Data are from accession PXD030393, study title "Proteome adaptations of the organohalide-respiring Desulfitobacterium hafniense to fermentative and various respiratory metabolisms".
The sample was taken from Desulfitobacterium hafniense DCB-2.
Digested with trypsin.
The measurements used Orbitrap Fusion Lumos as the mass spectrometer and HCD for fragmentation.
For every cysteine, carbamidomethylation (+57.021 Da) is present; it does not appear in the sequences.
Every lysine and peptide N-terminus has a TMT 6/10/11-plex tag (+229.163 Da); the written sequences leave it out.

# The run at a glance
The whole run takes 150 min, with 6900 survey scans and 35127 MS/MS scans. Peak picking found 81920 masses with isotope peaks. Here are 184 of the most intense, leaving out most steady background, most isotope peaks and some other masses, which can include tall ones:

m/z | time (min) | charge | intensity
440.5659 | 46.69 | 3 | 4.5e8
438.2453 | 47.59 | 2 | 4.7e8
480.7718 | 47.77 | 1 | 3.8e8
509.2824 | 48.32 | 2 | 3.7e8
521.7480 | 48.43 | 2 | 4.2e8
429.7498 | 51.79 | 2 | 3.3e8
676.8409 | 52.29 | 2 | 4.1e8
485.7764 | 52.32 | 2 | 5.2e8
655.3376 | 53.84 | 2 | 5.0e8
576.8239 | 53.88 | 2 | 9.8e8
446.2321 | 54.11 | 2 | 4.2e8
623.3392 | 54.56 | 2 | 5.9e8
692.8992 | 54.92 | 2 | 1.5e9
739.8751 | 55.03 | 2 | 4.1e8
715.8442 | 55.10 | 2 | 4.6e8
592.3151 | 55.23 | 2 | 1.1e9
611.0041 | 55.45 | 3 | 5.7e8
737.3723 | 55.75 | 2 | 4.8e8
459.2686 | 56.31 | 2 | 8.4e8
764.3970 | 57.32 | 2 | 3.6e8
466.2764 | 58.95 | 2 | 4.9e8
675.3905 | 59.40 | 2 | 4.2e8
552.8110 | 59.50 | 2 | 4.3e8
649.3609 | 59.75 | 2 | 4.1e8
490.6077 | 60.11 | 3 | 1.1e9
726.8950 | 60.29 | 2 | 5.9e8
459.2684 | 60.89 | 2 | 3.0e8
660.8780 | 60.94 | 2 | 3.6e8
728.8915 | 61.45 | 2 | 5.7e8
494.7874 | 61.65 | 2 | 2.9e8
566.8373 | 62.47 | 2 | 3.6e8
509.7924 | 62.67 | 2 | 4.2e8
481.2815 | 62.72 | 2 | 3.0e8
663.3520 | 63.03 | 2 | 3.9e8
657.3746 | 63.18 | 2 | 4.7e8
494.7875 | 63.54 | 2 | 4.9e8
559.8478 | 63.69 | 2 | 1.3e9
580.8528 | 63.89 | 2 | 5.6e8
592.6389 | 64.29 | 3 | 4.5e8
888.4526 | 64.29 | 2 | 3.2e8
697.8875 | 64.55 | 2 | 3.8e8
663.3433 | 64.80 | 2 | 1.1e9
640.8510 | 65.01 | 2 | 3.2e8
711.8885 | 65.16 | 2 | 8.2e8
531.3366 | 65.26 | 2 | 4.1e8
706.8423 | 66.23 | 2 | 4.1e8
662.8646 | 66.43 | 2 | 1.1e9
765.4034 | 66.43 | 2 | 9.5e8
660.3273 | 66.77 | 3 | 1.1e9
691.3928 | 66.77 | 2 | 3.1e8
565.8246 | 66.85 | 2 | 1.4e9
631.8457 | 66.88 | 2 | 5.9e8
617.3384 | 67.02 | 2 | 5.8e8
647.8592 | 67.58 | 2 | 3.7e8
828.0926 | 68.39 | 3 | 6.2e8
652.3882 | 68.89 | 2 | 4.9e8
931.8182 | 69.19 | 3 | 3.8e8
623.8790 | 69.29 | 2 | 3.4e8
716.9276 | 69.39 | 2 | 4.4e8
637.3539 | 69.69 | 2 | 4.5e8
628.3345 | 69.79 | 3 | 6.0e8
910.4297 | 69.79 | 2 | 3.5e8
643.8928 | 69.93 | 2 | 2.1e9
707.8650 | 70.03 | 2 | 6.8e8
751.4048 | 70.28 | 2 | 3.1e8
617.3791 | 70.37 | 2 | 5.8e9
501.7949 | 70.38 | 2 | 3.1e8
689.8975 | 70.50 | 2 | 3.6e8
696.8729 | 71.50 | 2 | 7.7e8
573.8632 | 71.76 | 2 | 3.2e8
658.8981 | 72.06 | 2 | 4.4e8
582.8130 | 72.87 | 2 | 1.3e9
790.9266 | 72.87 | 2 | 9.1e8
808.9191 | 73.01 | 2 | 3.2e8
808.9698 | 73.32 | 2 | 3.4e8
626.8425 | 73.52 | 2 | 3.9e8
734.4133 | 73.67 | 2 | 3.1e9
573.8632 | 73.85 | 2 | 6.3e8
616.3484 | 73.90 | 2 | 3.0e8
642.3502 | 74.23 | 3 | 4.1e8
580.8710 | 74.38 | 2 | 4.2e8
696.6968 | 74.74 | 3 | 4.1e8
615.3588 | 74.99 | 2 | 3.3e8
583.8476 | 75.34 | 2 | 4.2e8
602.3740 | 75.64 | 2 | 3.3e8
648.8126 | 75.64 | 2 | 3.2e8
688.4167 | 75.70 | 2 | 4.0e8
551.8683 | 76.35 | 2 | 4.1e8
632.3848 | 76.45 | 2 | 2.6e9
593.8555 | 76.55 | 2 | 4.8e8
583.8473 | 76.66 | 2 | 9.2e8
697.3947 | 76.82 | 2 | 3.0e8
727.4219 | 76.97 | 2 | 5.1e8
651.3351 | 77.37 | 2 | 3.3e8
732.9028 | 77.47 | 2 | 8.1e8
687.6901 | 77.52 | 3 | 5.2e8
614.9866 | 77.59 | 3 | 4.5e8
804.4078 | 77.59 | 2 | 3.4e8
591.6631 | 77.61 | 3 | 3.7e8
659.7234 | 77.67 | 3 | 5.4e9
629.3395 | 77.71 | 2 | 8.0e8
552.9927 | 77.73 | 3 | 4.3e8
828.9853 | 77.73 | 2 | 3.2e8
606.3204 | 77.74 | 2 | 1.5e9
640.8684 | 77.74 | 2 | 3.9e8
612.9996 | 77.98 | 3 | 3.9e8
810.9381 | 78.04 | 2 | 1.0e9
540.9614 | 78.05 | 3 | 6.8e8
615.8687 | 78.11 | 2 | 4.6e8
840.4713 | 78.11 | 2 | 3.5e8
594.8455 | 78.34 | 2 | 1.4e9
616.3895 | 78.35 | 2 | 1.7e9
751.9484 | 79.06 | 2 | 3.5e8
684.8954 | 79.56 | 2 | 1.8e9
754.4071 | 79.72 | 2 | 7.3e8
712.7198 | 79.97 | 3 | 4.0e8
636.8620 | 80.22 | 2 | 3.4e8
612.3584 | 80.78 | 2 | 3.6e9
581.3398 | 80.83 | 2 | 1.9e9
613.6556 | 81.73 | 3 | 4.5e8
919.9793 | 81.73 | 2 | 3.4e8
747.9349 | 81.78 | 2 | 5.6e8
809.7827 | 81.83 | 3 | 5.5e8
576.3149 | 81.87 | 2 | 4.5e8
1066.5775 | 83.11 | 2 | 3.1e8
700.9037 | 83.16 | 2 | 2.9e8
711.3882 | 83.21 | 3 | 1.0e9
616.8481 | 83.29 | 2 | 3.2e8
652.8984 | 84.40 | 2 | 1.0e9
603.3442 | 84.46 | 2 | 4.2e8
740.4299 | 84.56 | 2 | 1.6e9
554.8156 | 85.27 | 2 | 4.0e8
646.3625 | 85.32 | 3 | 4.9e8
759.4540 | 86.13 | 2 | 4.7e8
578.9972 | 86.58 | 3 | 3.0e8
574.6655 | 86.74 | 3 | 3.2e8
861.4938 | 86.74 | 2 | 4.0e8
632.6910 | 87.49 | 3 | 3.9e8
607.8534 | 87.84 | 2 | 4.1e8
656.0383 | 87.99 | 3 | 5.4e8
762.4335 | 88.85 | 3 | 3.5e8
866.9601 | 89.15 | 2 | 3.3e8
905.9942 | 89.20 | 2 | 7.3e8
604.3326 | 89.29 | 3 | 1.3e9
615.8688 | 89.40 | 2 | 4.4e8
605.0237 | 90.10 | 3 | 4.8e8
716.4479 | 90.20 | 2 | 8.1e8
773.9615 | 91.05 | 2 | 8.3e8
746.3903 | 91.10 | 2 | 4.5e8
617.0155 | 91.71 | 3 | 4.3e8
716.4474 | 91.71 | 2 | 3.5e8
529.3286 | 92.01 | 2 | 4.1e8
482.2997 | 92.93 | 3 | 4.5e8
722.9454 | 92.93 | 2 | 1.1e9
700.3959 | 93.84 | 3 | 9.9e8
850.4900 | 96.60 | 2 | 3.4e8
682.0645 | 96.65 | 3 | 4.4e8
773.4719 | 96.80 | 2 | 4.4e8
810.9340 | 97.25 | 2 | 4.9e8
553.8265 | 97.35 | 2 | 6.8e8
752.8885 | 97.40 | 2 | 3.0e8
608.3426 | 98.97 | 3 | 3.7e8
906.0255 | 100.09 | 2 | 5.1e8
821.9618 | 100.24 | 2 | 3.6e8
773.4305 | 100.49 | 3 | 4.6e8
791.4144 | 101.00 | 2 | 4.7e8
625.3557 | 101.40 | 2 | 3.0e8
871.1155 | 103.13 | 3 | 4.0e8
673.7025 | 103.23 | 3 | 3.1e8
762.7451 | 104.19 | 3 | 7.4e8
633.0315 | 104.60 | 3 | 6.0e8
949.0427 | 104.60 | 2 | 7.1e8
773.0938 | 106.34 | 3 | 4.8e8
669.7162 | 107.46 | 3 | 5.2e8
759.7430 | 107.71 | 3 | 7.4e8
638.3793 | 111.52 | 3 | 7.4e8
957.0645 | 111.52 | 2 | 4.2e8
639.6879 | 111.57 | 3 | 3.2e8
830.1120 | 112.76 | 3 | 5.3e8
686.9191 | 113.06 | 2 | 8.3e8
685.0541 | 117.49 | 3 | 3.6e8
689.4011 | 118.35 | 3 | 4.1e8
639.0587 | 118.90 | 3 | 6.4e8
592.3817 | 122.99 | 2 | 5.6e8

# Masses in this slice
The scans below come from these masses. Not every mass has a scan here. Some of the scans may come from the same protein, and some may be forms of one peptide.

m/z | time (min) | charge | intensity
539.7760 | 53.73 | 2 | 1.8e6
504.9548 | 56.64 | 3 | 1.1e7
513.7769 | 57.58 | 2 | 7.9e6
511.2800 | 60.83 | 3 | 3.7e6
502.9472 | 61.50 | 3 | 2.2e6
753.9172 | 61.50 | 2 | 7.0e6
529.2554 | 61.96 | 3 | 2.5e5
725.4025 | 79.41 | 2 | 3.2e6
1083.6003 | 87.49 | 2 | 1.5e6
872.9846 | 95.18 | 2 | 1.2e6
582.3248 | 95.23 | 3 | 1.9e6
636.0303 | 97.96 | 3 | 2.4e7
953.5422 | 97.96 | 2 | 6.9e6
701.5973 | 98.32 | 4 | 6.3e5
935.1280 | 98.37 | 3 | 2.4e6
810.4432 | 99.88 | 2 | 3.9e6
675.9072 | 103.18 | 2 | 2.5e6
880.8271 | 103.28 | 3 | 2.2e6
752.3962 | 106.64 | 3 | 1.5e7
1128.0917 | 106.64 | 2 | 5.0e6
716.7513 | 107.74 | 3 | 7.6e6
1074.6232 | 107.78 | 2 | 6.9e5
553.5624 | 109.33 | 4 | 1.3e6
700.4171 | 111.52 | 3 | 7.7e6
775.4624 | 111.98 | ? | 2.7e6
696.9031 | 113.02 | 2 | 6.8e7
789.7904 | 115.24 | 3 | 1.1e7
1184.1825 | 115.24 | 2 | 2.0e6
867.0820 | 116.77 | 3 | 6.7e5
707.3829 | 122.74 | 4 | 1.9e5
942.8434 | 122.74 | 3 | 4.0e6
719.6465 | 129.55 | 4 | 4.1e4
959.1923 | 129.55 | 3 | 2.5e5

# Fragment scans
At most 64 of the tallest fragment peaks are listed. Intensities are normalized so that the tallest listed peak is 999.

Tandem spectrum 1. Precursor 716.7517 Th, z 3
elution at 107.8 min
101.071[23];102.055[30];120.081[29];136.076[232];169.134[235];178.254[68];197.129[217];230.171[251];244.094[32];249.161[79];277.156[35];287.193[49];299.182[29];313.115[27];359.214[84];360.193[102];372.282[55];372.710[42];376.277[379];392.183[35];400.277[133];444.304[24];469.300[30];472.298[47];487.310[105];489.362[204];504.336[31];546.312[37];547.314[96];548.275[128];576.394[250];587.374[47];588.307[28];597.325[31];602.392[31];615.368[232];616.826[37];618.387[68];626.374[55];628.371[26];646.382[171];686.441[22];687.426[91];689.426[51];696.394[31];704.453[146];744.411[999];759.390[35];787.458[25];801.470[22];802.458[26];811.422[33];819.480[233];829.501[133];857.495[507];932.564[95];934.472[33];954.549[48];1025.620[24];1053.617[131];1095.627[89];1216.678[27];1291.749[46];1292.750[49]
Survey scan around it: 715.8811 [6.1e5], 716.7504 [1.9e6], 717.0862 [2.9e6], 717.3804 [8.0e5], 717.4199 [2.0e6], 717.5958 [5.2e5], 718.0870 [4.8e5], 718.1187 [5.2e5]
Peak annotations:
101.07  imm Q
102.06  imm E
136.08  imm Y
169.13  PV-CO internal
197.13  PV internal
230.17  tag ion
244.09  DQ internal
249.16  YL-CO internal
277.16  YL internal
287.19  b1
360.19  PVY internal
372.28  a2
376.28  y1
392.18  YLD internal
400.28  b2
469.30  b3-H2O
487.31  b3
489.36  y2
576.39  y3
587.37  a4
588.31  PVYLD internal
615.37  b4
646.38  y9++
686.44  y4-H2O
687.43  y4-NH3
704.45  y4
744.41  b5
801.47  y5-H2O
802.46  y5-NH3
819.48  y5
829.50  a6
857.50  b6
932.56  y6
954.55  b7
1025.62  a8
1053.62  b8
1095.63  y7
1216.68  b9
1291.75  y9
1292.75  y9 13C
What it could be:
#1 GLSQEIPVYLDQSLK 99%
From: YbaK/prolyl-tRNA synthetase associated region (Dhaf_4290, B8FUM5)

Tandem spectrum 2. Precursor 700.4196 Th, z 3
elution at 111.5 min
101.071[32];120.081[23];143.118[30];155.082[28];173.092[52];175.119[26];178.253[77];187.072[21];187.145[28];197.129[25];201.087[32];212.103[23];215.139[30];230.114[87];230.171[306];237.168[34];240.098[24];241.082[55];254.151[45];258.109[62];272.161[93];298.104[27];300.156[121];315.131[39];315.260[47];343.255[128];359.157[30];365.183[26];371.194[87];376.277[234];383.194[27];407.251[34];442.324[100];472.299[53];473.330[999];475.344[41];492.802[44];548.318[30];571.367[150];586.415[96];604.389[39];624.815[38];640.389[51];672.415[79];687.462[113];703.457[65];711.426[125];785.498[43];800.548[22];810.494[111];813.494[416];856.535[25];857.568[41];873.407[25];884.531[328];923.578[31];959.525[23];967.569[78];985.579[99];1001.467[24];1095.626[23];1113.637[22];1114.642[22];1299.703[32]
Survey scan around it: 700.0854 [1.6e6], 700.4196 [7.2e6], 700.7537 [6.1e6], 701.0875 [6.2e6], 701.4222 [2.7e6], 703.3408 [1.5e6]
Peak annotations:
101.07  imm Q
155.08  AT-H2O internal
173.09  AT internal
187.07  EG internal
187.15  LT-CO internal
197.13  LT-H2O internal
212.10  TQ-H2O internal
215.14  LT internal
230.11  TQ internal
230.17  tag ion
237.17  y2++
240.10  QE-H2O internal
254.15  GLT-H2O internal
258.11  QE internal
272.16  GLT internal
300.16  EGL internal
315.13  QEG internal
315.26  a1
343.26  b1
359.16  TQE internal
376.28  y1
442.32  b2
473.33  y2
571.37  b3
586.42  y3
687.46  y4
785.50  a5
800.55  y5
813.49  b5
856.54  a6
857.57  y6
884.53  b6
967.57  b7-H2O
985.58  b7
1095.63  b8-H2O
1113.64  b8
1114.64  b8 13C
1299.70  b10
What it could be:
#1 IVEELATQEGLTLPK 99%
From: AAA+ ATPase domain-containing protein (Dhaf_3284, B8G2F2)

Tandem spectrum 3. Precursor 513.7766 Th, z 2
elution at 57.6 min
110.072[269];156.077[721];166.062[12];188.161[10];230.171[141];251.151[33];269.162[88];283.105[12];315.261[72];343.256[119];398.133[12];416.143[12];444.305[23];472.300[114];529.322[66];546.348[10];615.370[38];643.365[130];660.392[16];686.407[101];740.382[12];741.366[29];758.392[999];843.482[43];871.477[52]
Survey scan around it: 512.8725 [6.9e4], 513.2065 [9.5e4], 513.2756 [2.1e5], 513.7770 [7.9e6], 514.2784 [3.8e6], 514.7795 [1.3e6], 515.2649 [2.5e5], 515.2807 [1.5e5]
Peak annotations:
110.07  imm H
156.08  y1
230.17  tag ion
251.15  y2-H2O
269.16  y2
315.26  a1
343.26  b1
416.14  EGND internal
444.31  a2
472.30  b2
529.32  b3
615.37  a4
643.37  b4
740.38  b5-H2O
741.37  b5-NH3
758.39  b5
843.48  a6
871.48  b6
What it could be:
#1 IEGNDIH 99%
From: Formate dehydrogenase (Dhaf_1509, B8FP36)

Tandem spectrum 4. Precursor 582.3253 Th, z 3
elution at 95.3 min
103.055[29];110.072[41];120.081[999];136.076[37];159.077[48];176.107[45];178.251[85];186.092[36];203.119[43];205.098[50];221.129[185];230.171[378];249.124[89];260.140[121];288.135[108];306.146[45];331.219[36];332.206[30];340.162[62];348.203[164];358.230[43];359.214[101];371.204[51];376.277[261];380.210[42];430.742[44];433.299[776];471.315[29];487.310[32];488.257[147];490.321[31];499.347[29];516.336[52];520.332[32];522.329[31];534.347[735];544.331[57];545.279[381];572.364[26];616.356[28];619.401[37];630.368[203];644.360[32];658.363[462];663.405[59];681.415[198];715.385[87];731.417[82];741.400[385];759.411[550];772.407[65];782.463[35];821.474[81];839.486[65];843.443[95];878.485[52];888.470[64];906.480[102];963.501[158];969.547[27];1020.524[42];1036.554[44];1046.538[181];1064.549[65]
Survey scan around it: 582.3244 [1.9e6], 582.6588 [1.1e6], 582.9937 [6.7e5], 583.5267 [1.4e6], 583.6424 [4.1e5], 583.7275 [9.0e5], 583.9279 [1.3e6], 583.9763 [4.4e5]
Peak annotations:
120.08  imm F
159.08  GT internal
205.10  FG internal
221.13  TF-CO internal
230.17  tag ion
249.12  TF internal
288.14  TFG-H2O internal
306.15  TFG internal
331.22  a1
332.21  y4-H2O++
359.21  b1
376.28  y1
433.30  y2
488.26  b2
516.34  y3-H2O
534.35  y3
545.28  b3
630.37  a4
658.36  b4
663.41  y4-H2O
681.42  y4
731.42  a5
741.40  b5-H2O
759.41  b5
782.46  y5
821.47  y6-H2O
839.49  y6
878.49  a6
888.47  b6-H2O
906.48  b6
963.50  b7
1036.55  a8
1046.54  b8-H2O
1064.55  b8
What it could be:
#1 EEGLTFGTFTGK 99%
From: Formate dehydrogenase (Dhaf_1509, B8FP36)

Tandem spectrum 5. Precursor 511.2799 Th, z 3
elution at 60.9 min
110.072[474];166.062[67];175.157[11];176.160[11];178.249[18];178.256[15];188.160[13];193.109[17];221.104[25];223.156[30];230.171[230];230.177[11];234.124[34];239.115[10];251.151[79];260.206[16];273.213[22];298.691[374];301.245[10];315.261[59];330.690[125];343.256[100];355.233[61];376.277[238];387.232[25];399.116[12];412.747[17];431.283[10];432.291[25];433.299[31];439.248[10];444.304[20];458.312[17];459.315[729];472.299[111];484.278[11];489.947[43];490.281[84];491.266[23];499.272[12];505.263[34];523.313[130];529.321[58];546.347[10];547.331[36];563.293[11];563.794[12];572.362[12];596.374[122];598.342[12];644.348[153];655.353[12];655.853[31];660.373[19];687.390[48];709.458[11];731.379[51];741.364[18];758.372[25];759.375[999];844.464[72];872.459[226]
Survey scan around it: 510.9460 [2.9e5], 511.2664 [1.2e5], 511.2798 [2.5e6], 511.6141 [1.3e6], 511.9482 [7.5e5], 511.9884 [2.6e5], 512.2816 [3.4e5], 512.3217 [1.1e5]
Relative to scan 3, the neutral mass is about 505.28 Da heavier. Shared peaks include scan 3's b1, b2 and b3.
Peak annotations:
110.07  imm H
223.16  IH-CO internal
230.17  tag ion
251.15  IH internal
298.69  y3-CH4SO++
315.26  a1
330.69  y3++
343.26  b1
355.23  y4-CH4SO++
376.28  y1
387.23  y4++
444.30  a2
459.32  y2-CH4SO
472.30  b2
489.95  p-CH4SO+++
505.26  b7++
523.31  y2
529.32  b3
596.37  y3-CH4SO
644.35  b4
660.37  y3
709.46  y4-CH4SO
731.38  a5
741.36  b5-H2O
759.38  b5
844.46  a6
872.46  b6
What it could be:
#1 IEGN[+0.9840]DIHM[+15.9949]K 99%
From: Formate dehydrogenase (Dhaf_1509, B8FP36)

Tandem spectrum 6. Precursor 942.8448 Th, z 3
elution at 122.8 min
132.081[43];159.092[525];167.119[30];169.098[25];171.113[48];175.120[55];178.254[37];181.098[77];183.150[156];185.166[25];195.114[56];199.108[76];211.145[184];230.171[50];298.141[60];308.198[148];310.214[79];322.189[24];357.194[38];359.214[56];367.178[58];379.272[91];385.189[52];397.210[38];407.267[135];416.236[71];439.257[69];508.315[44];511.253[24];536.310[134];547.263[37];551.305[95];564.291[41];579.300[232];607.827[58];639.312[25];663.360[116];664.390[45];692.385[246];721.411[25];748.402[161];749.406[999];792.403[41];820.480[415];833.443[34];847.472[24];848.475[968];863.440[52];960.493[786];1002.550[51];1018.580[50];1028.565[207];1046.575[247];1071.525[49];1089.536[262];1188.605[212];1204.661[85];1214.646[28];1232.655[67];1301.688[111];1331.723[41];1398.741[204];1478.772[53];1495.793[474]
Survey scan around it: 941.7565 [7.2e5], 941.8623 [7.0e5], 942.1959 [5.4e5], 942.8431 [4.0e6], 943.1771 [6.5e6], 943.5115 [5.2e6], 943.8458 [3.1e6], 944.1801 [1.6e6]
Peak annotations:
159.09  imm W
167.12  PP-CO internal
169.10  PA internal
171.11  LG internal
175.12  y1
181.10  PT-H2O internal
183.15  PL-CO internal
195.11  PP internal
199.11  PT internal
211.15  PL internal
230.17  tag ion
298.14  EPA internal
308.20  PPL internal
310.21  PLV internal
322.19  y2
359.21  b1
367.18  PTW-H2O internal
385.19  PTW internal
397.21  VEPA internal
407.27  VPPL internal
416.24  b2
439.26  PLVE internal
511.25  PAEVN internal
536.31  PPLVE internal
547.26  y4-NH3
551.31  a3
564.29  y4
579.30  b3
639.31  PAEVNQ internal
663.36  y5
664.39  a4
692.39  b4
721.41  a5
748.40  y13++
749.41  b5
792.40  y6
820.48  a6
848.48  b6
863.44  y7
960.49  y8
1018.58  a8
1028.57  b8-H2O
1046.58  b8
1071.53  y9-H2O
1089.54  y9
1188.61  y10
1204.66  a9
1214.65  b9-H2O
1232.66  b9
1301.69  y11
1331.72  b10
1398.74  y12
1478.77  y13-NH3
1495.79  y13
What it could be:
#1 EGYLGVPTWVPPLVEPAEVNQFR 99%
From: Formate dehydrogenase (Dhaf_1509, B8FP36)

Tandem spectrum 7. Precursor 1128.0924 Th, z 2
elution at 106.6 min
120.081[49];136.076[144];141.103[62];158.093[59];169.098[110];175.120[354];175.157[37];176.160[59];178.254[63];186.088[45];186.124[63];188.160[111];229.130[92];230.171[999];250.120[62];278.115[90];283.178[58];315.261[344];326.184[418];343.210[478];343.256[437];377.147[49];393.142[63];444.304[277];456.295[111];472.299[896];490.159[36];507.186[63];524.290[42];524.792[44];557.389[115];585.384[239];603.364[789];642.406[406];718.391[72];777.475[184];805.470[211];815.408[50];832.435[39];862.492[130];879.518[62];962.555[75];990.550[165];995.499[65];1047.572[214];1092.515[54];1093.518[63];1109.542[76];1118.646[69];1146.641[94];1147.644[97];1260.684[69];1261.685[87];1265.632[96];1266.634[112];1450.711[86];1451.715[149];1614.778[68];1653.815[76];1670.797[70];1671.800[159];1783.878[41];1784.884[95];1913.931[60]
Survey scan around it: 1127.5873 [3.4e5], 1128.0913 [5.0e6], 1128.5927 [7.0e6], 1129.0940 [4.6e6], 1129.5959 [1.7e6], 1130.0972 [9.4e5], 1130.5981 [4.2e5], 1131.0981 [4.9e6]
Peak annotations:
120.08  imm F
136.08  imm Y
141.10  PA-CO internal
158.09  y1-NH3
169.10  PA internal
175.12  y1
186.09  GQ internal
229.13  y2-NH3
230.17  tag ion
250.12  NY-CO internal
278.12  NY internal
315.26  a1
326.18  y3-NH3
343.21  y3
343.26  b1
377.15  NDF internal
393.14  YND internal
444.30  a2
456.30  y4
472.30  b2
507.19  NYND internal
557.39  a3
585.38  b3
603.36  y5
642.41  b4
718.39  y6
777.48  a5
805.47  b5
815.41  y7-NH3
832.44  y7
862.49  b6
962.56  a7
990.55  b7
995.50  y8
1047.57  b8
1092.52  y9-NH3
1093.52  y9-NH3 13C
1109.54  y9
1118.65  a9
1146.64  b9
1147.64  b9 13C
1260.68  b10
1261.69  b10 13C
1265.63  y11
1266.63  y11 13C
1450.71  y13
1451.72  y13 13C
1670.80  y15
1783.88  y16
What it could be:
#1 LELGYGQGVNYNDFIPAR 99%
From: Formate dehydrogenase (Dhaf_1509, B8FP36)

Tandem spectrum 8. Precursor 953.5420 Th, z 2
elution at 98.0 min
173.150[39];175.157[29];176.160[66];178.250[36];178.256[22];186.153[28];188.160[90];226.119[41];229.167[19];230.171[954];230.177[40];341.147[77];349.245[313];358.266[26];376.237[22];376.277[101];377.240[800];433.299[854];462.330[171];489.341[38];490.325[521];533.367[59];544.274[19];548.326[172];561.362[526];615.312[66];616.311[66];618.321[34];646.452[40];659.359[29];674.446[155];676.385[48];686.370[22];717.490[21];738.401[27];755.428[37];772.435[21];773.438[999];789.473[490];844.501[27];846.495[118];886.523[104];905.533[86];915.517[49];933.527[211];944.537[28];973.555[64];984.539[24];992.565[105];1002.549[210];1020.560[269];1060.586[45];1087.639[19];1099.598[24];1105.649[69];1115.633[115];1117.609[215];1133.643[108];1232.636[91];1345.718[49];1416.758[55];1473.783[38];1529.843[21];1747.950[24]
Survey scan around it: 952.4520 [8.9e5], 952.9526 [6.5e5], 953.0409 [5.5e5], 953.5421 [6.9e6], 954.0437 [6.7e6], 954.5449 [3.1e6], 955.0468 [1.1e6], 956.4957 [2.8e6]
Peak annotations:
226.12  PQ internal
230.17  tag ion
341.15  PQD internal
349.25  a1
358.27  y1-H2O
376.28  y1
377.24  b1
433.30  y2
462.33  a2
490.33  b2
533.37  a3
548.33  y3
561.36  b3
646.45  a4
659.36  y4-NH3
674.45  b4
676.39  y4
755.43  y5-H2O
773.44  y5
789.47  b5
846.50  b6
886.52  y6
905.53  a7
915.52  b7-H2O
933.53  b7
944.54  p-H2O++
973.56  y7
992.57  a8
1002.55  b8-H2O
1020.56  b8
1060.59  y8
1099.60  y9-H2O
1105.65  a9
1115.63  b9-H2O
1117.61  y9
1133.64  b9
1232.64  y10
1345.72  y11
1416.76  y12
1473.78  b12
1529.84  y13
What it could be:
#1 FIALDGSSLPQDGK 99%
From: D-alanine--D-alanine ligase (ddl, B8FWD5)

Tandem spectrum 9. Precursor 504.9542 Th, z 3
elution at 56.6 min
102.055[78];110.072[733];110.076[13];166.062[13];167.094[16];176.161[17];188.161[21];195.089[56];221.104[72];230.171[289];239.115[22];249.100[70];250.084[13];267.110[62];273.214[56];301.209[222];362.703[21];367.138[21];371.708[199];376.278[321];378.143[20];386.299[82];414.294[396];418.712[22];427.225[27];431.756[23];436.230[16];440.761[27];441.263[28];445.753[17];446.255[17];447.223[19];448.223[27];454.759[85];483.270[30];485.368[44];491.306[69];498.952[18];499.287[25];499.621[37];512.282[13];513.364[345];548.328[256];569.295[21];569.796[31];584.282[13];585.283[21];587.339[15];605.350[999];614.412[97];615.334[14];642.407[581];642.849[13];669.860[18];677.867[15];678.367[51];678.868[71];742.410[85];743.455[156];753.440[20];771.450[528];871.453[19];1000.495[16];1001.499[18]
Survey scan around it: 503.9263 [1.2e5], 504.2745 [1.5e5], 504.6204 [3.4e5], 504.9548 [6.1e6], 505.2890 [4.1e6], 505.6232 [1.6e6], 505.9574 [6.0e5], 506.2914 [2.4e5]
Peak annotations:
102.06  imm E
110.07  imm H
167.09  HG-CO internal
195.09  HG internal
230.17  tag ion
239.12  EH-CO internal
249.10  EH-H2O internal
267.11  EH internal
273.21  a1
301.21  b1
362.70  y5-H2O++
367.14  HGGD internal
371.71  y5++
376.28  y1
386.30  a2
414.29  b2
427.23  y6-H2O++
436.23  y6++
445.75  b6-H2O++
446.26  b6-H2O++ 13C
454.76  b6++
483.27  b7++
485.37  a3
491.31  y2
498.95  p-H2O+++
499.29  p-H2O+++ 13C
499.62  p-H2O+++ 13C2
513.36  b3
548.33  y3
569.30  b9++
587.34  y4-H2O
605.35  y4
614.41  a4
642.41  b4
742.41  y5
743.46  a5
753.44  b5-H2O
771.45  b5
871.45  y6
1000.50  y7
1001.50  y7 13C
What it could be:
#1 AIVEEHGGDK 99%
From: Formate dehydrogenase (Dhaf_1509, B8FP36)

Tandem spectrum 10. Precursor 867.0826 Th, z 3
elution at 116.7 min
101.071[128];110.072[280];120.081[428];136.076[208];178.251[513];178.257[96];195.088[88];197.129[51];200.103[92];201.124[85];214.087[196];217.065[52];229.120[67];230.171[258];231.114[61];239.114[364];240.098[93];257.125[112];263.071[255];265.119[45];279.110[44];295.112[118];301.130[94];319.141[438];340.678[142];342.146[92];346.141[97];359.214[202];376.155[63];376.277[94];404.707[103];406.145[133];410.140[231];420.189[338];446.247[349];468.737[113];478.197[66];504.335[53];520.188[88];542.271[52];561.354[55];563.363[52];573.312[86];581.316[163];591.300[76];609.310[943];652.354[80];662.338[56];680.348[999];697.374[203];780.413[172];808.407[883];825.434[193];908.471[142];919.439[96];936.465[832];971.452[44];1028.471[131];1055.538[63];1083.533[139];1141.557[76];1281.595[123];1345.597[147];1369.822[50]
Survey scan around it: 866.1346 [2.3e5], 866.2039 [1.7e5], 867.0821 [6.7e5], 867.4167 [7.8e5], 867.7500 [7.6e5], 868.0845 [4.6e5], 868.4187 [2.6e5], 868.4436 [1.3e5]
Peak annotations:
101.07  imm Q
110.07  imm H
120.08  imm F
136.08  imm Y
200.10  AQ internal
201.12  DI-CO internal
229.12  DI internal
230.17  tag ion
239.11  TH internal
257.13  QQ internal
263.07  M[+15.9949]D internal
265.12  TY internal
295.11  FM[+15.9949] internal
301.13  y2-H2O
319.14  y2
359.21  b1
376.16  M[+15.9949]DI internal
410.14  FM[+15.9949]D internal
420.19  y3
446.25  b2
581.32  a3
591.30  b3-H2O
609.31  b3
652.35  a4
662.34  b4-H2O
680.35  b4
780.41  a5
808.41  b5
908.47  a6
919.44  b6-NH3
936.47  b6
971.45  y8
1028.47  y9
1055.54  a7
1083.53  b7
1141.56  y10
1281.60  b9-CH4SO
1345.60  b9
What it could be:
#1 ESYAQQFM[+15.9949]DIIGSSTYITHY 99%
From: Formate dehydrogenase (Dhaf_1509, B8FP36)

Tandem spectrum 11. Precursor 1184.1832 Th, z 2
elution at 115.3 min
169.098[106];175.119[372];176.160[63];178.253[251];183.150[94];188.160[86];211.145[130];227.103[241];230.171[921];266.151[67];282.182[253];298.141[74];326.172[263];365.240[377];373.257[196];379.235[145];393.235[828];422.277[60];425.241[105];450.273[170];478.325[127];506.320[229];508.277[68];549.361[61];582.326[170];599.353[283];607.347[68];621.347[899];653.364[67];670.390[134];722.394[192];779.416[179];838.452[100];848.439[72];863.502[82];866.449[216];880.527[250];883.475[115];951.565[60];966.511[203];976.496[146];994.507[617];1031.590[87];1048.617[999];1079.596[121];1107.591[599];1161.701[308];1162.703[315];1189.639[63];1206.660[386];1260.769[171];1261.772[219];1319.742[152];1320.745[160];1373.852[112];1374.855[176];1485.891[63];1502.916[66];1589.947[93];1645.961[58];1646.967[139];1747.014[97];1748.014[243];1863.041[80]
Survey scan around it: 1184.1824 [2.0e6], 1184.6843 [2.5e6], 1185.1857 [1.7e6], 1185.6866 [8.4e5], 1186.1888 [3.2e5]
Peak annotations:
169.10  PA internal
175.12  y1
183.15  IP-CO internal
211.15  IP internal
227.10  PE internal
230.17  tag ion
266.15  PAP internal
282.18  IPA internal
298.14  APE internal
326.17  PEV internal
365.24  a1
373.26  y3
379.24  IPAP internal
393.24  b1
425.24  PEVV internal
450.27  PAPLA internal
478.33  a2
506.32  b2
508.28  PLAPE internal
582.33  y5-NH3
599.35  y5
607.35  PLAPEV internal
621.35  b3
653.36  y6-NH3
670.39  y6
722.39  b4
779.42  b5
838.45  a6
848.44  b6-H2O
863.50  y8-NH3
866.45  b6
880.53  y8
951.57  y9
966.51  a7
976.50  b7-H2O
994.51  b7
1031.59  y10-NH3
1048.62  y10
1079.60  a8
1107.59  b8
1161.70  y11
1162.70  y11 13C
1189.64  b9-NH3
1206.66  b9
1260.77  y12
1261.77  y12 13C
1319.74  b10
1320.75  b10 13C
1373.85  y13
1374.86  y13 13C
1645.96  y16
1747.01  y17
What it could be:
#1 YIDTGSQLVIPAPLAPEVVR 99%
From: D-alanine--D-alanine ligase (ddl, B8FWD5)

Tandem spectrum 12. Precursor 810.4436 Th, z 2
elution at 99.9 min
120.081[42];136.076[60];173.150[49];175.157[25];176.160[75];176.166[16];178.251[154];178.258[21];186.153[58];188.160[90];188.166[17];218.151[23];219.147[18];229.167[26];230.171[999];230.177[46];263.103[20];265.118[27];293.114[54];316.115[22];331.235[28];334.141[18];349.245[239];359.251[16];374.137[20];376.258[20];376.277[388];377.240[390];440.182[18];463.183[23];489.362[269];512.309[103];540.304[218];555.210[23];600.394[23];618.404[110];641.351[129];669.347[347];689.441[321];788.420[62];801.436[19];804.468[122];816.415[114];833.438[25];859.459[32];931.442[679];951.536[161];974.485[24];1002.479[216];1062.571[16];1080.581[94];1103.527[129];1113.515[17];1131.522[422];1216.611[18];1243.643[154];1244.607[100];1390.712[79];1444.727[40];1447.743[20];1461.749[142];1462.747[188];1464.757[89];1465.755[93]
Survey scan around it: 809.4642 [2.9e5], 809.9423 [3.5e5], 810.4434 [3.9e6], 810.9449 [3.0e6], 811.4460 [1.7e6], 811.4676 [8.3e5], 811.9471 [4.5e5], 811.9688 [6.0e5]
Peak annotations:
120.08  imm F
136.08  imm Y
230.17  tag ion
263.10  FD internal
265.12  YE-CO internal
293.11  YE internal
316.12  DAE internal
334.14  FDA internal
349.25  a1
359.25  y1-NH3
376.28  y1
377.24  b1
440.18  YEF internal
463.18  EFDA internal
489.36  y2
512.31  a2
540.30  b2
555.21  YEFD internal
600.39  y3-H2O
618.40  y3
641.35  a3
669.35  b3
689.44  y4
788.42  a4
801.44  p-H2O++
804.47  y5
816.42  b4
931.44  b5
951.54  y6
974.49  a6
1002.48  b6
1062.57  y7-H2O
1080.58  y7
1103.53  a7
1113.52  b7-H2O
1131.52  b7
1216.61  a8
1243.64  y8
1244.61  b8
What it could be:
#1 FYEFDAEIK 99%
From: DUF1905 domain-containing protein (Dhaf_2321, B8FTB8)

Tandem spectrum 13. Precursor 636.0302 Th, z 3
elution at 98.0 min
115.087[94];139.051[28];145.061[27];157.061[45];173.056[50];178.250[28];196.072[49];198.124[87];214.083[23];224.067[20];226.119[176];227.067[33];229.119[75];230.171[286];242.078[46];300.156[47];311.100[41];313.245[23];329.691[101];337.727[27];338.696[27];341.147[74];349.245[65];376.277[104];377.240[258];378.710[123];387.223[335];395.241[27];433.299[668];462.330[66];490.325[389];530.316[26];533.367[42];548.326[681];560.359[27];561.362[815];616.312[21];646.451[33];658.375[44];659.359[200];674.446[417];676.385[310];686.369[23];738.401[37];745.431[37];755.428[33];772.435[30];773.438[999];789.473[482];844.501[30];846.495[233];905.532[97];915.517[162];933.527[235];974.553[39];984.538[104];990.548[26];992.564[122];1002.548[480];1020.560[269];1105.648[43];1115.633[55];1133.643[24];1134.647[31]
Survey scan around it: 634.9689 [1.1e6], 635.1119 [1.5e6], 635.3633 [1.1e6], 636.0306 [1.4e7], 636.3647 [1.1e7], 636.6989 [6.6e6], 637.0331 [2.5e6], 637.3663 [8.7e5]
The same neutral mass as scan 8, in a different charge state and at about the same time. Recurring here: scan 8's b7, b8, b9, y1, y2, y3, y4 and y5.
Peak annotations:
145.06  GS internal
173.06  DG internal
198.12  PQ-CO internal
226.12  PQ internal
229.12  LD internal
230.17  tag ion
300.16  ALD internal
329.69  y4-H2O++
338.70  y4++
341.15  PQD internal
349.25  a1
376.28  y1
377.24  b1
378.71  y5-NH3++
387.22  y5++
433.30  y2
462.33  a2
490.33  b2
530.32  y3-H2O
533.37  a3
548.33  y3
561.36  b3
646.45  a4
658.38  y4-H2O
659.36  y4-NH3
674.45  b4
676.39  y4
755.43  y5-H2O
773.44  y5
789.47  b5
846.50  b6
905.53  a7
915.52  b7-H2O
933.53  b7
992.56  a8
1002.55  b8-H2O
1020.56  b8
1105.65  a9
1115.63  b9-H2O
1133.64  b9
1134.65  b9 13C
What it could be:
#1 FIALDGSSLPQDGK 99%
From: D-alanine--D-alanine ligase (ddl, B8FWD5)

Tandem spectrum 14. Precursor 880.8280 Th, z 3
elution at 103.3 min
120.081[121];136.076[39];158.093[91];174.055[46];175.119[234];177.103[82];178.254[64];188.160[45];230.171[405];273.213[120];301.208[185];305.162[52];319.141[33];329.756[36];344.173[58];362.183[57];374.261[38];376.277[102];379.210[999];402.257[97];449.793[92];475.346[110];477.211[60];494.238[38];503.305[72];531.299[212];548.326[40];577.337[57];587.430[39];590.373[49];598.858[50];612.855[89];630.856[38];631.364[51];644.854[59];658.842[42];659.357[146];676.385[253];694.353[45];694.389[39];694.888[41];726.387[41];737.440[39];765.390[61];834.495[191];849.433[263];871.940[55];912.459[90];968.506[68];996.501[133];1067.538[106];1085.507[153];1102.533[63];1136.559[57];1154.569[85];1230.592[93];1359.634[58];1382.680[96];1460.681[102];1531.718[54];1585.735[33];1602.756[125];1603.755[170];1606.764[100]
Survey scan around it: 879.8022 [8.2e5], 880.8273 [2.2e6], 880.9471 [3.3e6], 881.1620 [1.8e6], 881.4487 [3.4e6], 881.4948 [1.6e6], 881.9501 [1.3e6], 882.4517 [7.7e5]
Peak annotations:
120.08  imm F
136.08  imm Y
230.17  tag ion
376.28  y1
449.79  b4++
475.35  y2
587.43  b1
590.37  y3
644.85  b8++
726.39  b9++
737.44  y4
834.50  y5
What it could be:
#1 KVPDM[+15.9949]DGAYIEIPFDVK 90%
From: DUF1905 domain-containing protein (Dhaf_2321, B8FTB8)

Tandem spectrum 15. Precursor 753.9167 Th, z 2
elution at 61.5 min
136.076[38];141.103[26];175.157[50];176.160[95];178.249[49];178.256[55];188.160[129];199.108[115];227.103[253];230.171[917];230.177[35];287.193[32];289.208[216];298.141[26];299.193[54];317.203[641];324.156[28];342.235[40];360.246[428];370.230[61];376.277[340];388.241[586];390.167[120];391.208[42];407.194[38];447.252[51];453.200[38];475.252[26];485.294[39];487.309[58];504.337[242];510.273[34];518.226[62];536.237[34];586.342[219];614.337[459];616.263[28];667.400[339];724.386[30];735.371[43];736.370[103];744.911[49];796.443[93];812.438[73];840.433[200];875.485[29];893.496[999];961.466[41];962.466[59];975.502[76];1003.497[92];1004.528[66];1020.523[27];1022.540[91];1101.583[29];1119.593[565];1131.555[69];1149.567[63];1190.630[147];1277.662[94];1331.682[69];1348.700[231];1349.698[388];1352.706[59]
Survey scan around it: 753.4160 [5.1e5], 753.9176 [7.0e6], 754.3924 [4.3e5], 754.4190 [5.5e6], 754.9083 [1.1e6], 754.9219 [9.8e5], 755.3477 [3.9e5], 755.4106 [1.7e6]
Peak annotations:
136.08  imm Y
199.11  PE-CO internal
227.10  PE internal
230.17  tag ion
289.21  a1
298.14  APE internal
317.20  b1
324.16  PEP internal
360.25  a2
370.23  b2-H2O
376.28  y1
388.24  b2
390.17  PEY internal
447.25  y5++
453.20  PEPE internal
485.29  b3
487.31  y2-NH3
504.34  y2
518.23  PEYQ internal
586.34  a4
614.34  b4
616.26  PEPEY internal
667.40  y3
744.91  p-H2O++
796.44  y4
812.44  a6
840.43  b6
875.49  y5-H2O
893.50  y5
975.50  a7
1003.50  b7
1004.53  y6-H2O
1022.54  y6
1101.58  y7-H2O
1119.59  y7
1131.56  b8
1190.63  y8
What it could be:
#1 SAPEPEYQK 99%
From: Formate dehydrogenase (Dhaf_1509, B8FP36)

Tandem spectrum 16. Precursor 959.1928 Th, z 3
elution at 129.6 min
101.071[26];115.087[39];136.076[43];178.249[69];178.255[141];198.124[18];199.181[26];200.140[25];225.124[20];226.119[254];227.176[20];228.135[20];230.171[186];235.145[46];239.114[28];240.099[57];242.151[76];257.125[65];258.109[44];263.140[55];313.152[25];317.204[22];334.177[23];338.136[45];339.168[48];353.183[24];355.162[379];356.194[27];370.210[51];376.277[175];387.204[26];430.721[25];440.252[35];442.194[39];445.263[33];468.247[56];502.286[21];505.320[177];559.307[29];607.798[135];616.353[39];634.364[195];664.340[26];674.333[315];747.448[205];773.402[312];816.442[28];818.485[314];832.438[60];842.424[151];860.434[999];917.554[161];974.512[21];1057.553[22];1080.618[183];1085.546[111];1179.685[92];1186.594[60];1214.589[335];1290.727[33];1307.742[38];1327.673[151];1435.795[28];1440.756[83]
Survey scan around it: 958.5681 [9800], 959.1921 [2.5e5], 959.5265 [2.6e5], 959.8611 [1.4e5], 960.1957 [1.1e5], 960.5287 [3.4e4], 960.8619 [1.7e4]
Peak annotations:
101.07  imm Q
136.08  imm Y
198.12  PQ-CO internal
199.18  IL-CO internal
200.14  QV-CO internal
226.12  PQ internal
227.18  IL internal
228.14  QV internal
230.17  tag ion
235.15  VY-CO internal
240.10  QE-H2O internal
242.15  LQ internal
257.13  QQ internal
258.11  QE internal
263.14  VY internal
313.15  SPQ internal
317.20  b1
334.18  YVA internal
355.16  PQE internal
356.19  QQV internal
370.21  LQQ internal
376.28  y1
442.19  SPQE internal
445.26  b2
468.25  PQEI internal
502.29  b3
505.32  y2
559.31  b4
616.35  y3-H2O
634.36  y3
674.33  b5
747.45  y4
773.40  b6
818.49  y5
832.44  a7
842.42  b7-H2O
860.43  b7
917.55  y6
1057.55  a9
1080.62  y7
1085.55  b9
1179.69  y8
1186.59  a10
1214.59  b10
1290.73  y9-NH3
1307.74  y9
1327.67  b11
1435.80  y10
1440.76  b12
What it could be:
#1 SQGGDVSPQEILQQVYVALEEK 99%
From: UPF0297 protein Dhaf_3564 (Dhaf_3564, B8FQC1)

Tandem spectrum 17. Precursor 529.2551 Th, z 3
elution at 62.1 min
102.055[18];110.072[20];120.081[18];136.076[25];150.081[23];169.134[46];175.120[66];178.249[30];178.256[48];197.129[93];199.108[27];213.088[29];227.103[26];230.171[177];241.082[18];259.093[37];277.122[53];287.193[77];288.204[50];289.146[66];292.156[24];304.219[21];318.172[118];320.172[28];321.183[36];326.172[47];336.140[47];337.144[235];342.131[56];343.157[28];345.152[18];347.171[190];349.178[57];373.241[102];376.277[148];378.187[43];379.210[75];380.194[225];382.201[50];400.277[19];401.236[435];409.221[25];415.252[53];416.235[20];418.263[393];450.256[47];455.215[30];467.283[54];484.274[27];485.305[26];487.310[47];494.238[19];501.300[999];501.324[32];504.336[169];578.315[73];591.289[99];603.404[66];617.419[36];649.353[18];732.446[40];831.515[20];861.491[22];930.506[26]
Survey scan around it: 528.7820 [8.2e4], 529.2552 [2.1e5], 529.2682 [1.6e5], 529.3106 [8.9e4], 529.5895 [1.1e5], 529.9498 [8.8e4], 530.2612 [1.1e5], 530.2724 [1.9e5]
Peak annotations: no ion series assigned
What it could be: no peptide assigned

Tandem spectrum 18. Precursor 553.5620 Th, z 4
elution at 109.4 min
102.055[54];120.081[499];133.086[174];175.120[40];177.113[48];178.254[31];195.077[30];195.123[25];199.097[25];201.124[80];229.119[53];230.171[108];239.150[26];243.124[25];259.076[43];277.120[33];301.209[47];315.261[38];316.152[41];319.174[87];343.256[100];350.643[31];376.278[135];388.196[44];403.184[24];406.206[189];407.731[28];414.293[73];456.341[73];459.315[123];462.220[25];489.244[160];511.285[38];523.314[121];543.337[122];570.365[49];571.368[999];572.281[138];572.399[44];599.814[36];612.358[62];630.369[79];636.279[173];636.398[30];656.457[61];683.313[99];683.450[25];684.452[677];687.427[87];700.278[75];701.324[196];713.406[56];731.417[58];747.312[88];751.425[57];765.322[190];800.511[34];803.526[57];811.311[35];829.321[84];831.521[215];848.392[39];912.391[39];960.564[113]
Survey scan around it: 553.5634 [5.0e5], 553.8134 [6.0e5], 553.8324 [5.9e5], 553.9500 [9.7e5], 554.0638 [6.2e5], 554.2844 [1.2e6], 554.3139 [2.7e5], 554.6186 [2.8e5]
Peak annotations:
102.06  imm E
230.17  tag ion
301.21  b1
376.28  y1
414.29  b2
459.32  y2-CH4SO
523.31  y2
543.34  b3
572.40  y3-CH4SO
612.36  b4-H2O
630.37  b4
636.40  y3
687.43  y4-CH4SO
713.41  b5-H2O
731.42  b5
751.43  y4
800.51  y5-CH4SO
960.56  y6-NH3
What it could be:
#1 ALESTTSSLDLLDIM[+15.9949]K 90%
From: Formate dehydrogenase (Dhaf_1509, B8FP36)

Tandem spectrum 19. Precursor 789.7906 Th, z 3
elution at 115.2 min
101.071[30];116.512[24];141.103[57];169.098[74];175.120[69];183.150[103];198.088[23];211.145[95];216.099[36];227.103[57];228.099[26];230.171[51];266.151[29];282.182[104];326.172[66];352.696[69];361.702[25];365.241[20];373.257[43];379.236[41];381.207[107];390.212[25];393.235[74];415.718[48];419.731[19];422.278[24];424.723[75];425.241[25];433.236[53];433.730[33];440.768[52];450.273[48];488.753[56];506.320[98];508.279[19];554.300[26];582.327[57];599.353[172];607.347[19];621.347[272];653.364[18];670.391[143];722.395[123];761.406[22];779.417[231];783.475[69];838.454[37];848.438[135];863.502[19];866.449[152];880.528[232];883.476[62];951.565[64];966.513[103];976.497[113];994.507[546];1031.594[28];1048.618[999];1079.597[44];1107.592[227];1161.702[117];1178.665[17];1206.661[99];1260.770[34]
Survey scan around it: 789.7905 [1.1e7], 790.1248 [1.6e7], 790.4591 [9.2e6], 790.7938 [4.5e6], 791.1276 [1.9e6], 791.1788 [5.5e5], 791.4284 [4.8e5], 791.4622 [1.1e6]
Same neutral mass as scan 11, in a different charge state and at about the same time. Recurring here: that scan's y3, y5, y6, y8, y9, y10, y11 and y12.
Peak annotations:
101.07  imm Q
141.10  PA-CO internal
169.10  PA internal
175.12  y1
183.15  IP-CO internal
198.09  SQ-H2O internal
211.15  IP internal
216.10  SQ internal
227.10  PE internal
230.17  tag ion
266.15  PAP internal
282.18  IPA internal
326.17  PEV internal
365.24  a1
373.26  y3
379.24  IPAP internal
393.24  b1
425.24  PEVV internal
440.77  y8++
450.27  PAPLA internal
506.32  b2
508.28  PLAPE internal
582.33  y5-NH3
599.35  y5
607.35  PLAPEV internal
621.35  b3
653.36  y6-NH3
670.39  y6
722.40  b4
761.41  b5-H2O
779.42  b5
783.48  y7
838.45  a6
848.44  b6-H2O
863.50  y8-NH3
866.45  b6
880.53  y8
951.57  y9
966.51  a7
976.50  b7-H2O
994.51  b7
1031.59  y10-NH3
1048.62  y10
1079.60  a8
1107.59  b8
1161.70  y11
1178.67  a9
1206.66  b9
1260.77  y12
What it could be:
#1 YIDTGSQLVIPAPLAPEVVR 99%
From: D-alanine--D-alanine ligase (ddl, B8FWD5)

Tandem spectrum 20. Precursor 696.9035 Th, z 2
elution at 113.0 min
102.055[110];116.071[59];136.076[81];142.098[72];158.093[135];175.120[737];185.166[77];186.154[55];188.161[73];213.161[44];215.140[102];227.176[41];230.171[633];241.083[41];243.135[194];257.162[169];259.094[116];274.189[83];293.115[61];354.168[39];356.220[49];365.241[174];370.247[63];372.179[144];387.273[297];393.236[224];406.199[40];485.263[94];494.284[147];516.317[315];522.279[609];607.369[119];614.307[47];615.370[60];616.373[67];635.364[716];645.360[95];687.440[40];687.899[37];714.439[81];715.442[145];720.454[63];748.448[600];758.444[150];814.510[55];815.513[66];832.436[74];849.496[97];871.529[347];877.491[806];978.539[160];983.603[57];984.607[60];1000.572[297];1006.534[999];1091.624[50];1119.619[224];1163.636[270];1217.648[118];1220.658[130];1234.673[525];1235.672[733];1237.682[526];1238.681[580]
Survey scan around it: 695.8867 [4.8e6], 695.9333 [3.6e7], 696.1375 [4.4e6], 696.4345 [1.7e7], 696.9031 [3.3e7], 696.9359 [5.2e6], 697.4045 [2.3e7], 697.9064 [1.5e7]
Peak annotations:
102.06  imm E
136.08  imm Y
158.09  y1-NH3
175.12  y1
185.17  LV-CO internal
213.16  LV internal
215.14  EL-CO internal
227.18  LL internal
230.17  tag ion
241.08  EE-H2O internal
243.14  EL internal
257.16  y2-NH3
259.09  EE internal
274.19  y2
354.17  LEE-H2O internal
356.22  ELL internal
365.24  a1
370.25  y3-NH3
372.18  LEE internal
387.27  y3
393.24  b1
485.26  ELLE internal
494.28  a2
516.32  y4
522.28  b2
607.37  a3
635.36  b3
645.36  y5
687.90  p-H2O++
720.45  a4
748.45  b4
758.44  y6
849.50  a5
871.53  y7
877.49  b5
978.54  a6
1000.57  y8
1006.53  b6
1091.62  a7
1119.62  b7
What it could be:
#1 YELLEELVR 99%
From: UPF0297 protein Dhaf_3564 (Dhaf_3564, B8FQC1)

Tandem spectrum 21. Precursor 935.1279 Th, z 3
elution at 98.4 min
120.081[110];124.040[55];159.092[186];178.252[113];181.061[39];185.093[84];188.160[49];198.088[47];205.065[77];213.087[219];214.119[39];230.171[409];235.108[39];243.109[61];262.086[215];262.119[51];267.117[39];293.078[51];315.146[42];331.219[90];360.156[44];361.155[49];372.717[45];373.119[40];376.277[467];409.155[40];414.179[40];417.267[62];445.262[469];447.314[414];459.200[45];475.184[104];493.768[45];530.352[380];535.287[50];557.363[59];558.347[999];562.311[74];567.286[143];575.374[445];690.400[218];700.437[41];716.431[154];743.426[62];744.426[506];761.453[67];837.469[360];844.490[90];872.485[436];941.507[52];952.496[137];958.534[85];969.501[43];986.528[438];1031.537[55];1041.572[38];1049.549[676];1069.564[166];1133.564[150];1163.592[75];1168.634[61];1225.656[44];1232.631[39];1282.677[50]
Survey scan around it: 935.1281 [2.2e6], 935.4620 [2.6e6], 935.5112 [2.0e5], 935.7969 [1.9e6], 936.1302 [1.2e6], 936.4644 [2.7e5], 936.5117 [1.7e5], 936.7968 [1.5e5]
Peak annotations:
120.08  imm F
159.09  imm W
185.09  PD-CO internal
205.07  GM[+15.9949] internal
213.09  PD internal
214.12  VGG internal
230.17  tag ion
243.11  QN internal
262.09  NM[+15.9949] internal
262.12  FN internal
315.15  WQ internal
331.22  b1
360.16  PDF internal
361.16  NM[+15.9949]V internal
376.28  y1
409.16  M[+15.9949]FN internal
417.27  a2
445.26  b2
447.31  y2
475.18  PDFD internal
530.35  a3
557.36  y3-H2O
558.35  b3
575.37  y3
690.40  y4
716.43  a4
744.43  b4
837.47  y5
844.49  a5
872.49  b5
952.50  y6
958.53  a6
969.50  b6-NH3
986.53  b6
1031.54  y7-H2O
1049.55  y7
1069.56  b7-CH4SO
1133.56  b7
1163.59  y8
1168.63  b8-CH4SO
1225.66  b9-CH4SO
1232.63  b8
1282.68  b10-CH4SO
What it could be:
#1 TNIWQNM[+15.9949]VGGM[+15.9949]FNPDFDQAK 99%
From: Formate dehydrogenase (Dhaf_1509, B8FP36)

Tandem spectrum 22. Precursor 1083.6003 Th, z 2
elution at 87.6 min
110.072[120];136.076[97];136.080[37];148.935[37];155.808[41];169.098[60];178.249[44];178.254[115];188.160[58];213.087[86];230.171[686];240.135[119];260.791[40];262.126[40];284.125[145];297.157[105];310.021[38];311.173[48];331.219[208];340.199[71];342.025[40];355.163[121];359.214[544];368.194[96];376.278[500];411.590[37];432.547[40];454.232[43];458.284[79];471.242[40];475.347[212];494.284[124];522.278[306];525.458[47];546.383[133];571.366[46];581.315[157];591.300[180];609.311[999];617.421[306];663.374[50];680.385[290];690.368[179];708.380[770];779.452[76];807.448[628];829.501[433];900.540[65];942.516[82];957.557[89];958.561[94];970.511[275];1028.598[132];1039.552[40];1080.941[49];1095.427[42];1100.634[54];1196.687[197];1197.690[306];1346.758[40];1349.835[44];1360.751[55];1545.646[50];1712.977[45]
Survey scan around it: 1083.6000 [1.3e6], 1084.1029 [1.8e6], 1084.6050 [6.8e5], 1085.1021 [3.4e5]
Peak annotations:
136.08  imm Y
169.10  PA internal
213.09  PD internal
230.17  tag ion
240.14  PAA internal
284.13  APD internal
297.16  PAAG internal
331.22  a1
355.16  APDA internal
359.21  b1
368.19  PAAGA internal
376.28  y1
454.23  PDAAV internal
475.35  y2
494.28  a2
522.28  b2
546.38  y3
581.32  a3
591.30  b3-H2O
609.31  b3
617.42  y4
680.39  y12++
690.37  b4-H2O
708.38  b4
779.45  y14++
807.45  b5
829.50  y6
900.54  y7
942.52  a6
957.56  y8
958.56  y8 13C
970.51  b6
1028.60  y9
1196.69  y11
What it could be:
#1 EYSVVYPAAGAPDAAVK 99%
From: YbaK/prolyl-tRNA synthetase associated region (Dhaf_4290, B8FUM5)

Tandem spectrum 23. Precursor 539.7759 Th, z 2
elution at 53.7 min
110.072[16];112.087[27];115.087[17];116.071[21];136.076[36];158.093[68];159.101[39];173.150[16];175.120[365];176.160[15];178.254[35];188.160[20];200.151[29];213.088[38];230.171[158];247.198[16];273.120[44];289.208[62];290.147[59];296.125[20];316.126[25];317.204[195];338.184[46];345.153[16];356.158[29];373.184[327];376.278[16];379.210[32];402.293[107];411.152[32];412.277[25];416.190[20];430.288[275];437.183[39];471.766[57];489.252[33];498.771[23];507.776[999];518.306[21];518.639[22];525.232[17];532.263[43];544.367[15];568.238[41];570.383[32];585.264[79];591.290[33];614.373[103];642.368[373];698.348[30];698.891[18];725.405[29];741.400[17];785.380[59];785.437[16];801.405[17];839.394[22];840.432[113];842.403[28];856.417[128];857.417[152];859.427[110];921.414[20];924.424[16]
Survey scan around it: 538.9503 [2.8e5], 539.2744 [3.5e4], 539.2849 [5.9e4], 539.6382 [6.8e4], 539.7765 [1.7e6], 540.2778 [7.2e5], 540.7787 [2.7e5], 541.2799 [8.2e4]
Peak annotations:
112.09  imm R-NH3
158.09  y1-NH3
175.12  y1
230.17  tag ion
273.12  y2-NH3
289.21  a1
290.15  y2
316.13  y5-H2O++
317.20  b1
373.18  y3-CH4SO
402.29  a2
412.28  b2-H2O
430.29  b2
437.18  y3
507.78  p-CH4SO++
585.26  y5-CH4SO
614.37  a4
642.37  b4
698.35  y6-CH4SO
725.41  b5-CH4SO
840.43  b6-CH4SO
What it could be:
#1 SLPDM[+15.9949]DR 98%
From: AAA+ ATPase domain-containing protein (Dhaf_3284, B8G2F2)

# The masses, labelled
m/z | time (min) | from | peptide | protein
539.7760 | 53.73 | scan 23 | SLPDM[+15.9949]DR | AAA+ ATPase domain-containing protein (B8G2F2)
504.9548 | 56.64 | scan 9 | AIVEEHGGDK | Formate dehydrogenase (B8FP36)
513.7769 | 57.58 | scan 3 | IEGNDIH | Formate dehydrogenase (B8FP36)
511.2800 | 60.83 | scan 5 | IEGN[+0.9840]DIHM[+15.9949]K | Formate dehydrogenase (B8FP36)
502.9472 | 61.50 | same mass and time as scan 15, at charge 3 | SAPEPEYQK | Formate dehydrogenase (B8FP36)
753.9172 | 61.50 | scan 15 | SAPEPEYQK | Formate dehydrogenase (B8FP36)
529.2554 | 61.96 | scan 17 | unassigned | -
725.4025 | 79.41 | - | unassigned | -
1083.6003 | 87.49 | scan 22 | EYSVVYPAAGAPDAAVK | YbaK/prolyl-tRNA synthetase associated region (B8FUM5)
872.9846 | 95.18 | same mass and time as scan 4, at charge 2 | EEGLTFGTFTGK | Formate dehydrogenase (B8FP36)
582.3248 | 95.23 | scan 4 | EEGLTFGTFTGK | Formate dehydrogenase (B8FP36)
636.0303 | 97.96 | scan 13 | FIALDGSSLPQDGK | ddl
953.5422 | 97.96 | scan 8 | FIALDGSSLPQDGK | ddl
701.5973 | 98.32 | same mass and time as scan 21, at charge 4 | TNIWQNM[+15.9949]VGGM[+15.9949]FNPDFDQAK | Formate dehydrogenase (B8FP36)
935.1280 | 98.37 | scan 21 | TNIWQNM[+15.9949]VGGM[+15.9949]FNPDFDQAK | Formate dehydrogenase (B8FP36)
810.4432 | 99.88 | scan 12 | FYEFDAEIK | DUF1905 domain-containing protein (B8FTB8)
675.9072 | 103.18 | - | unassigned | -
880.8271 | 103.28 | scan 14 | KVPDM[+15.9949]DGAYIEIPFDVK | DUF1905 domain-containing protein (B8FTB8)
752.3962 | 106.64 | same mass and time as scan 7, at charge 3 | LELGYGQGVNYNDFIPAR | Formate dehydrogenase (B8FP36)
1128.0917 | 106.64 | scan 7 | LELGYGQGVNYNDFIPAR | Formate dehydrogenase (B8FP36)
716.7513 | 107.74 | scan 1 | GLSQEIPVYLDQSLK | YbaK/prolyl-tRNA synthetase associated region (B8FUM5)
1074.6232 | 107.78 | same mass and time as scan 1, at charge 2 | GLSQEIPVYLDQSLK | YbaK/prolyl-tRNA synthetase associated region (B8FUM5)
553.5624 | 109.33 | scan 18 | ALESTTSSLDLLDIM[+15.9949]K | Formate dehydrogenase (B8FP36)
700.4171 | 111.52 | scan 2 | IVEELATQEGLTLPK | AAA+ ATPase domain-containing protein (B8G2F2)
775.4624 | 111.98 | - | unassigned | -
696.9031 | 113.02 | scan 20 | YELLEELVR | Dhaf_3564
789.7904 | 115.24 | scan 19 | YIDTGSQLVIPAPLAPEVVR | ddl
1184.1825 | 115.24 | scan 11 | YIDTGSQLVIPAPLAPEVVR | ddl
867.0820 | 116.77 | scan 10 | ESYAQQFM[+15.9949]DIIGSSTYITHY | Formate dehydrogenase (B8FP36)
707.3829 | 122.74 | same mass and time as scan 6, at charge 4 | EGYLGVPTWVPPLVEPAEVNQFR | Formate dehydrogenase (B8FP36)
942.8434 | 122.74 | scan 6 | EGYLGVPTWVPPLVEPAEVNQFR | Formate dehydrogenase (B8FP36)
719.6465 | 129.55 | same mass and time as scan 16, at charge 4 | SQGGDVSPQEILQQVYVALEEK | Dhaf_3564
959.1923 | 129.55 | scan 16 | SQGGDVSPQEILQQVYVALEEK | Dhaf_3564

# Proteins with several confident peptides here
- Scans 1 and 22: 2 peptides of YbaK/prolyl-tRNA synthetase associated region (Dhaf_4290, B8FUM5). These scans cover residues 101-132 of its 152 residues.
- Scans 2 and 23: 2 peptides of AAA+ ATPase domain-containing protein (Dhaf_3284, B8G2F2). These scans cover residues 151-157 and 406-420 of its 459 residues.
- Scans 3, 4, 5, 6, 7, 9, 10, 15, 18 and 21: 10 peptides of Formate dehydrogenase (Dhaf_1509, B8FP36). These scans cover residues 70-78, 131-140, 150-169, 177-196, 430-438, 497-512, 562-573, 584-606 and 693-710 of its 732 residues.
- Scans 8, 11, 13 and 19: 2 peptides of D-alanine--D-alanine ligase (ddl, B8FWD5). These scans cover residues 80-93 and 258-277 of its 361 residues.
- Scans 12 and 14: 2 peptides of DUF1905 domain-containing protein (Dhaf_2321, B8FTB8). These scans cover residues 4-29 of its 99 residues.
- Scans 16 and 20: 2 peptides of UPF0297 protein Dhaf_3564 (Dhaf_3564, B8FQC1). These scans cover residues 12-33 and 69-77 of its 83 residues.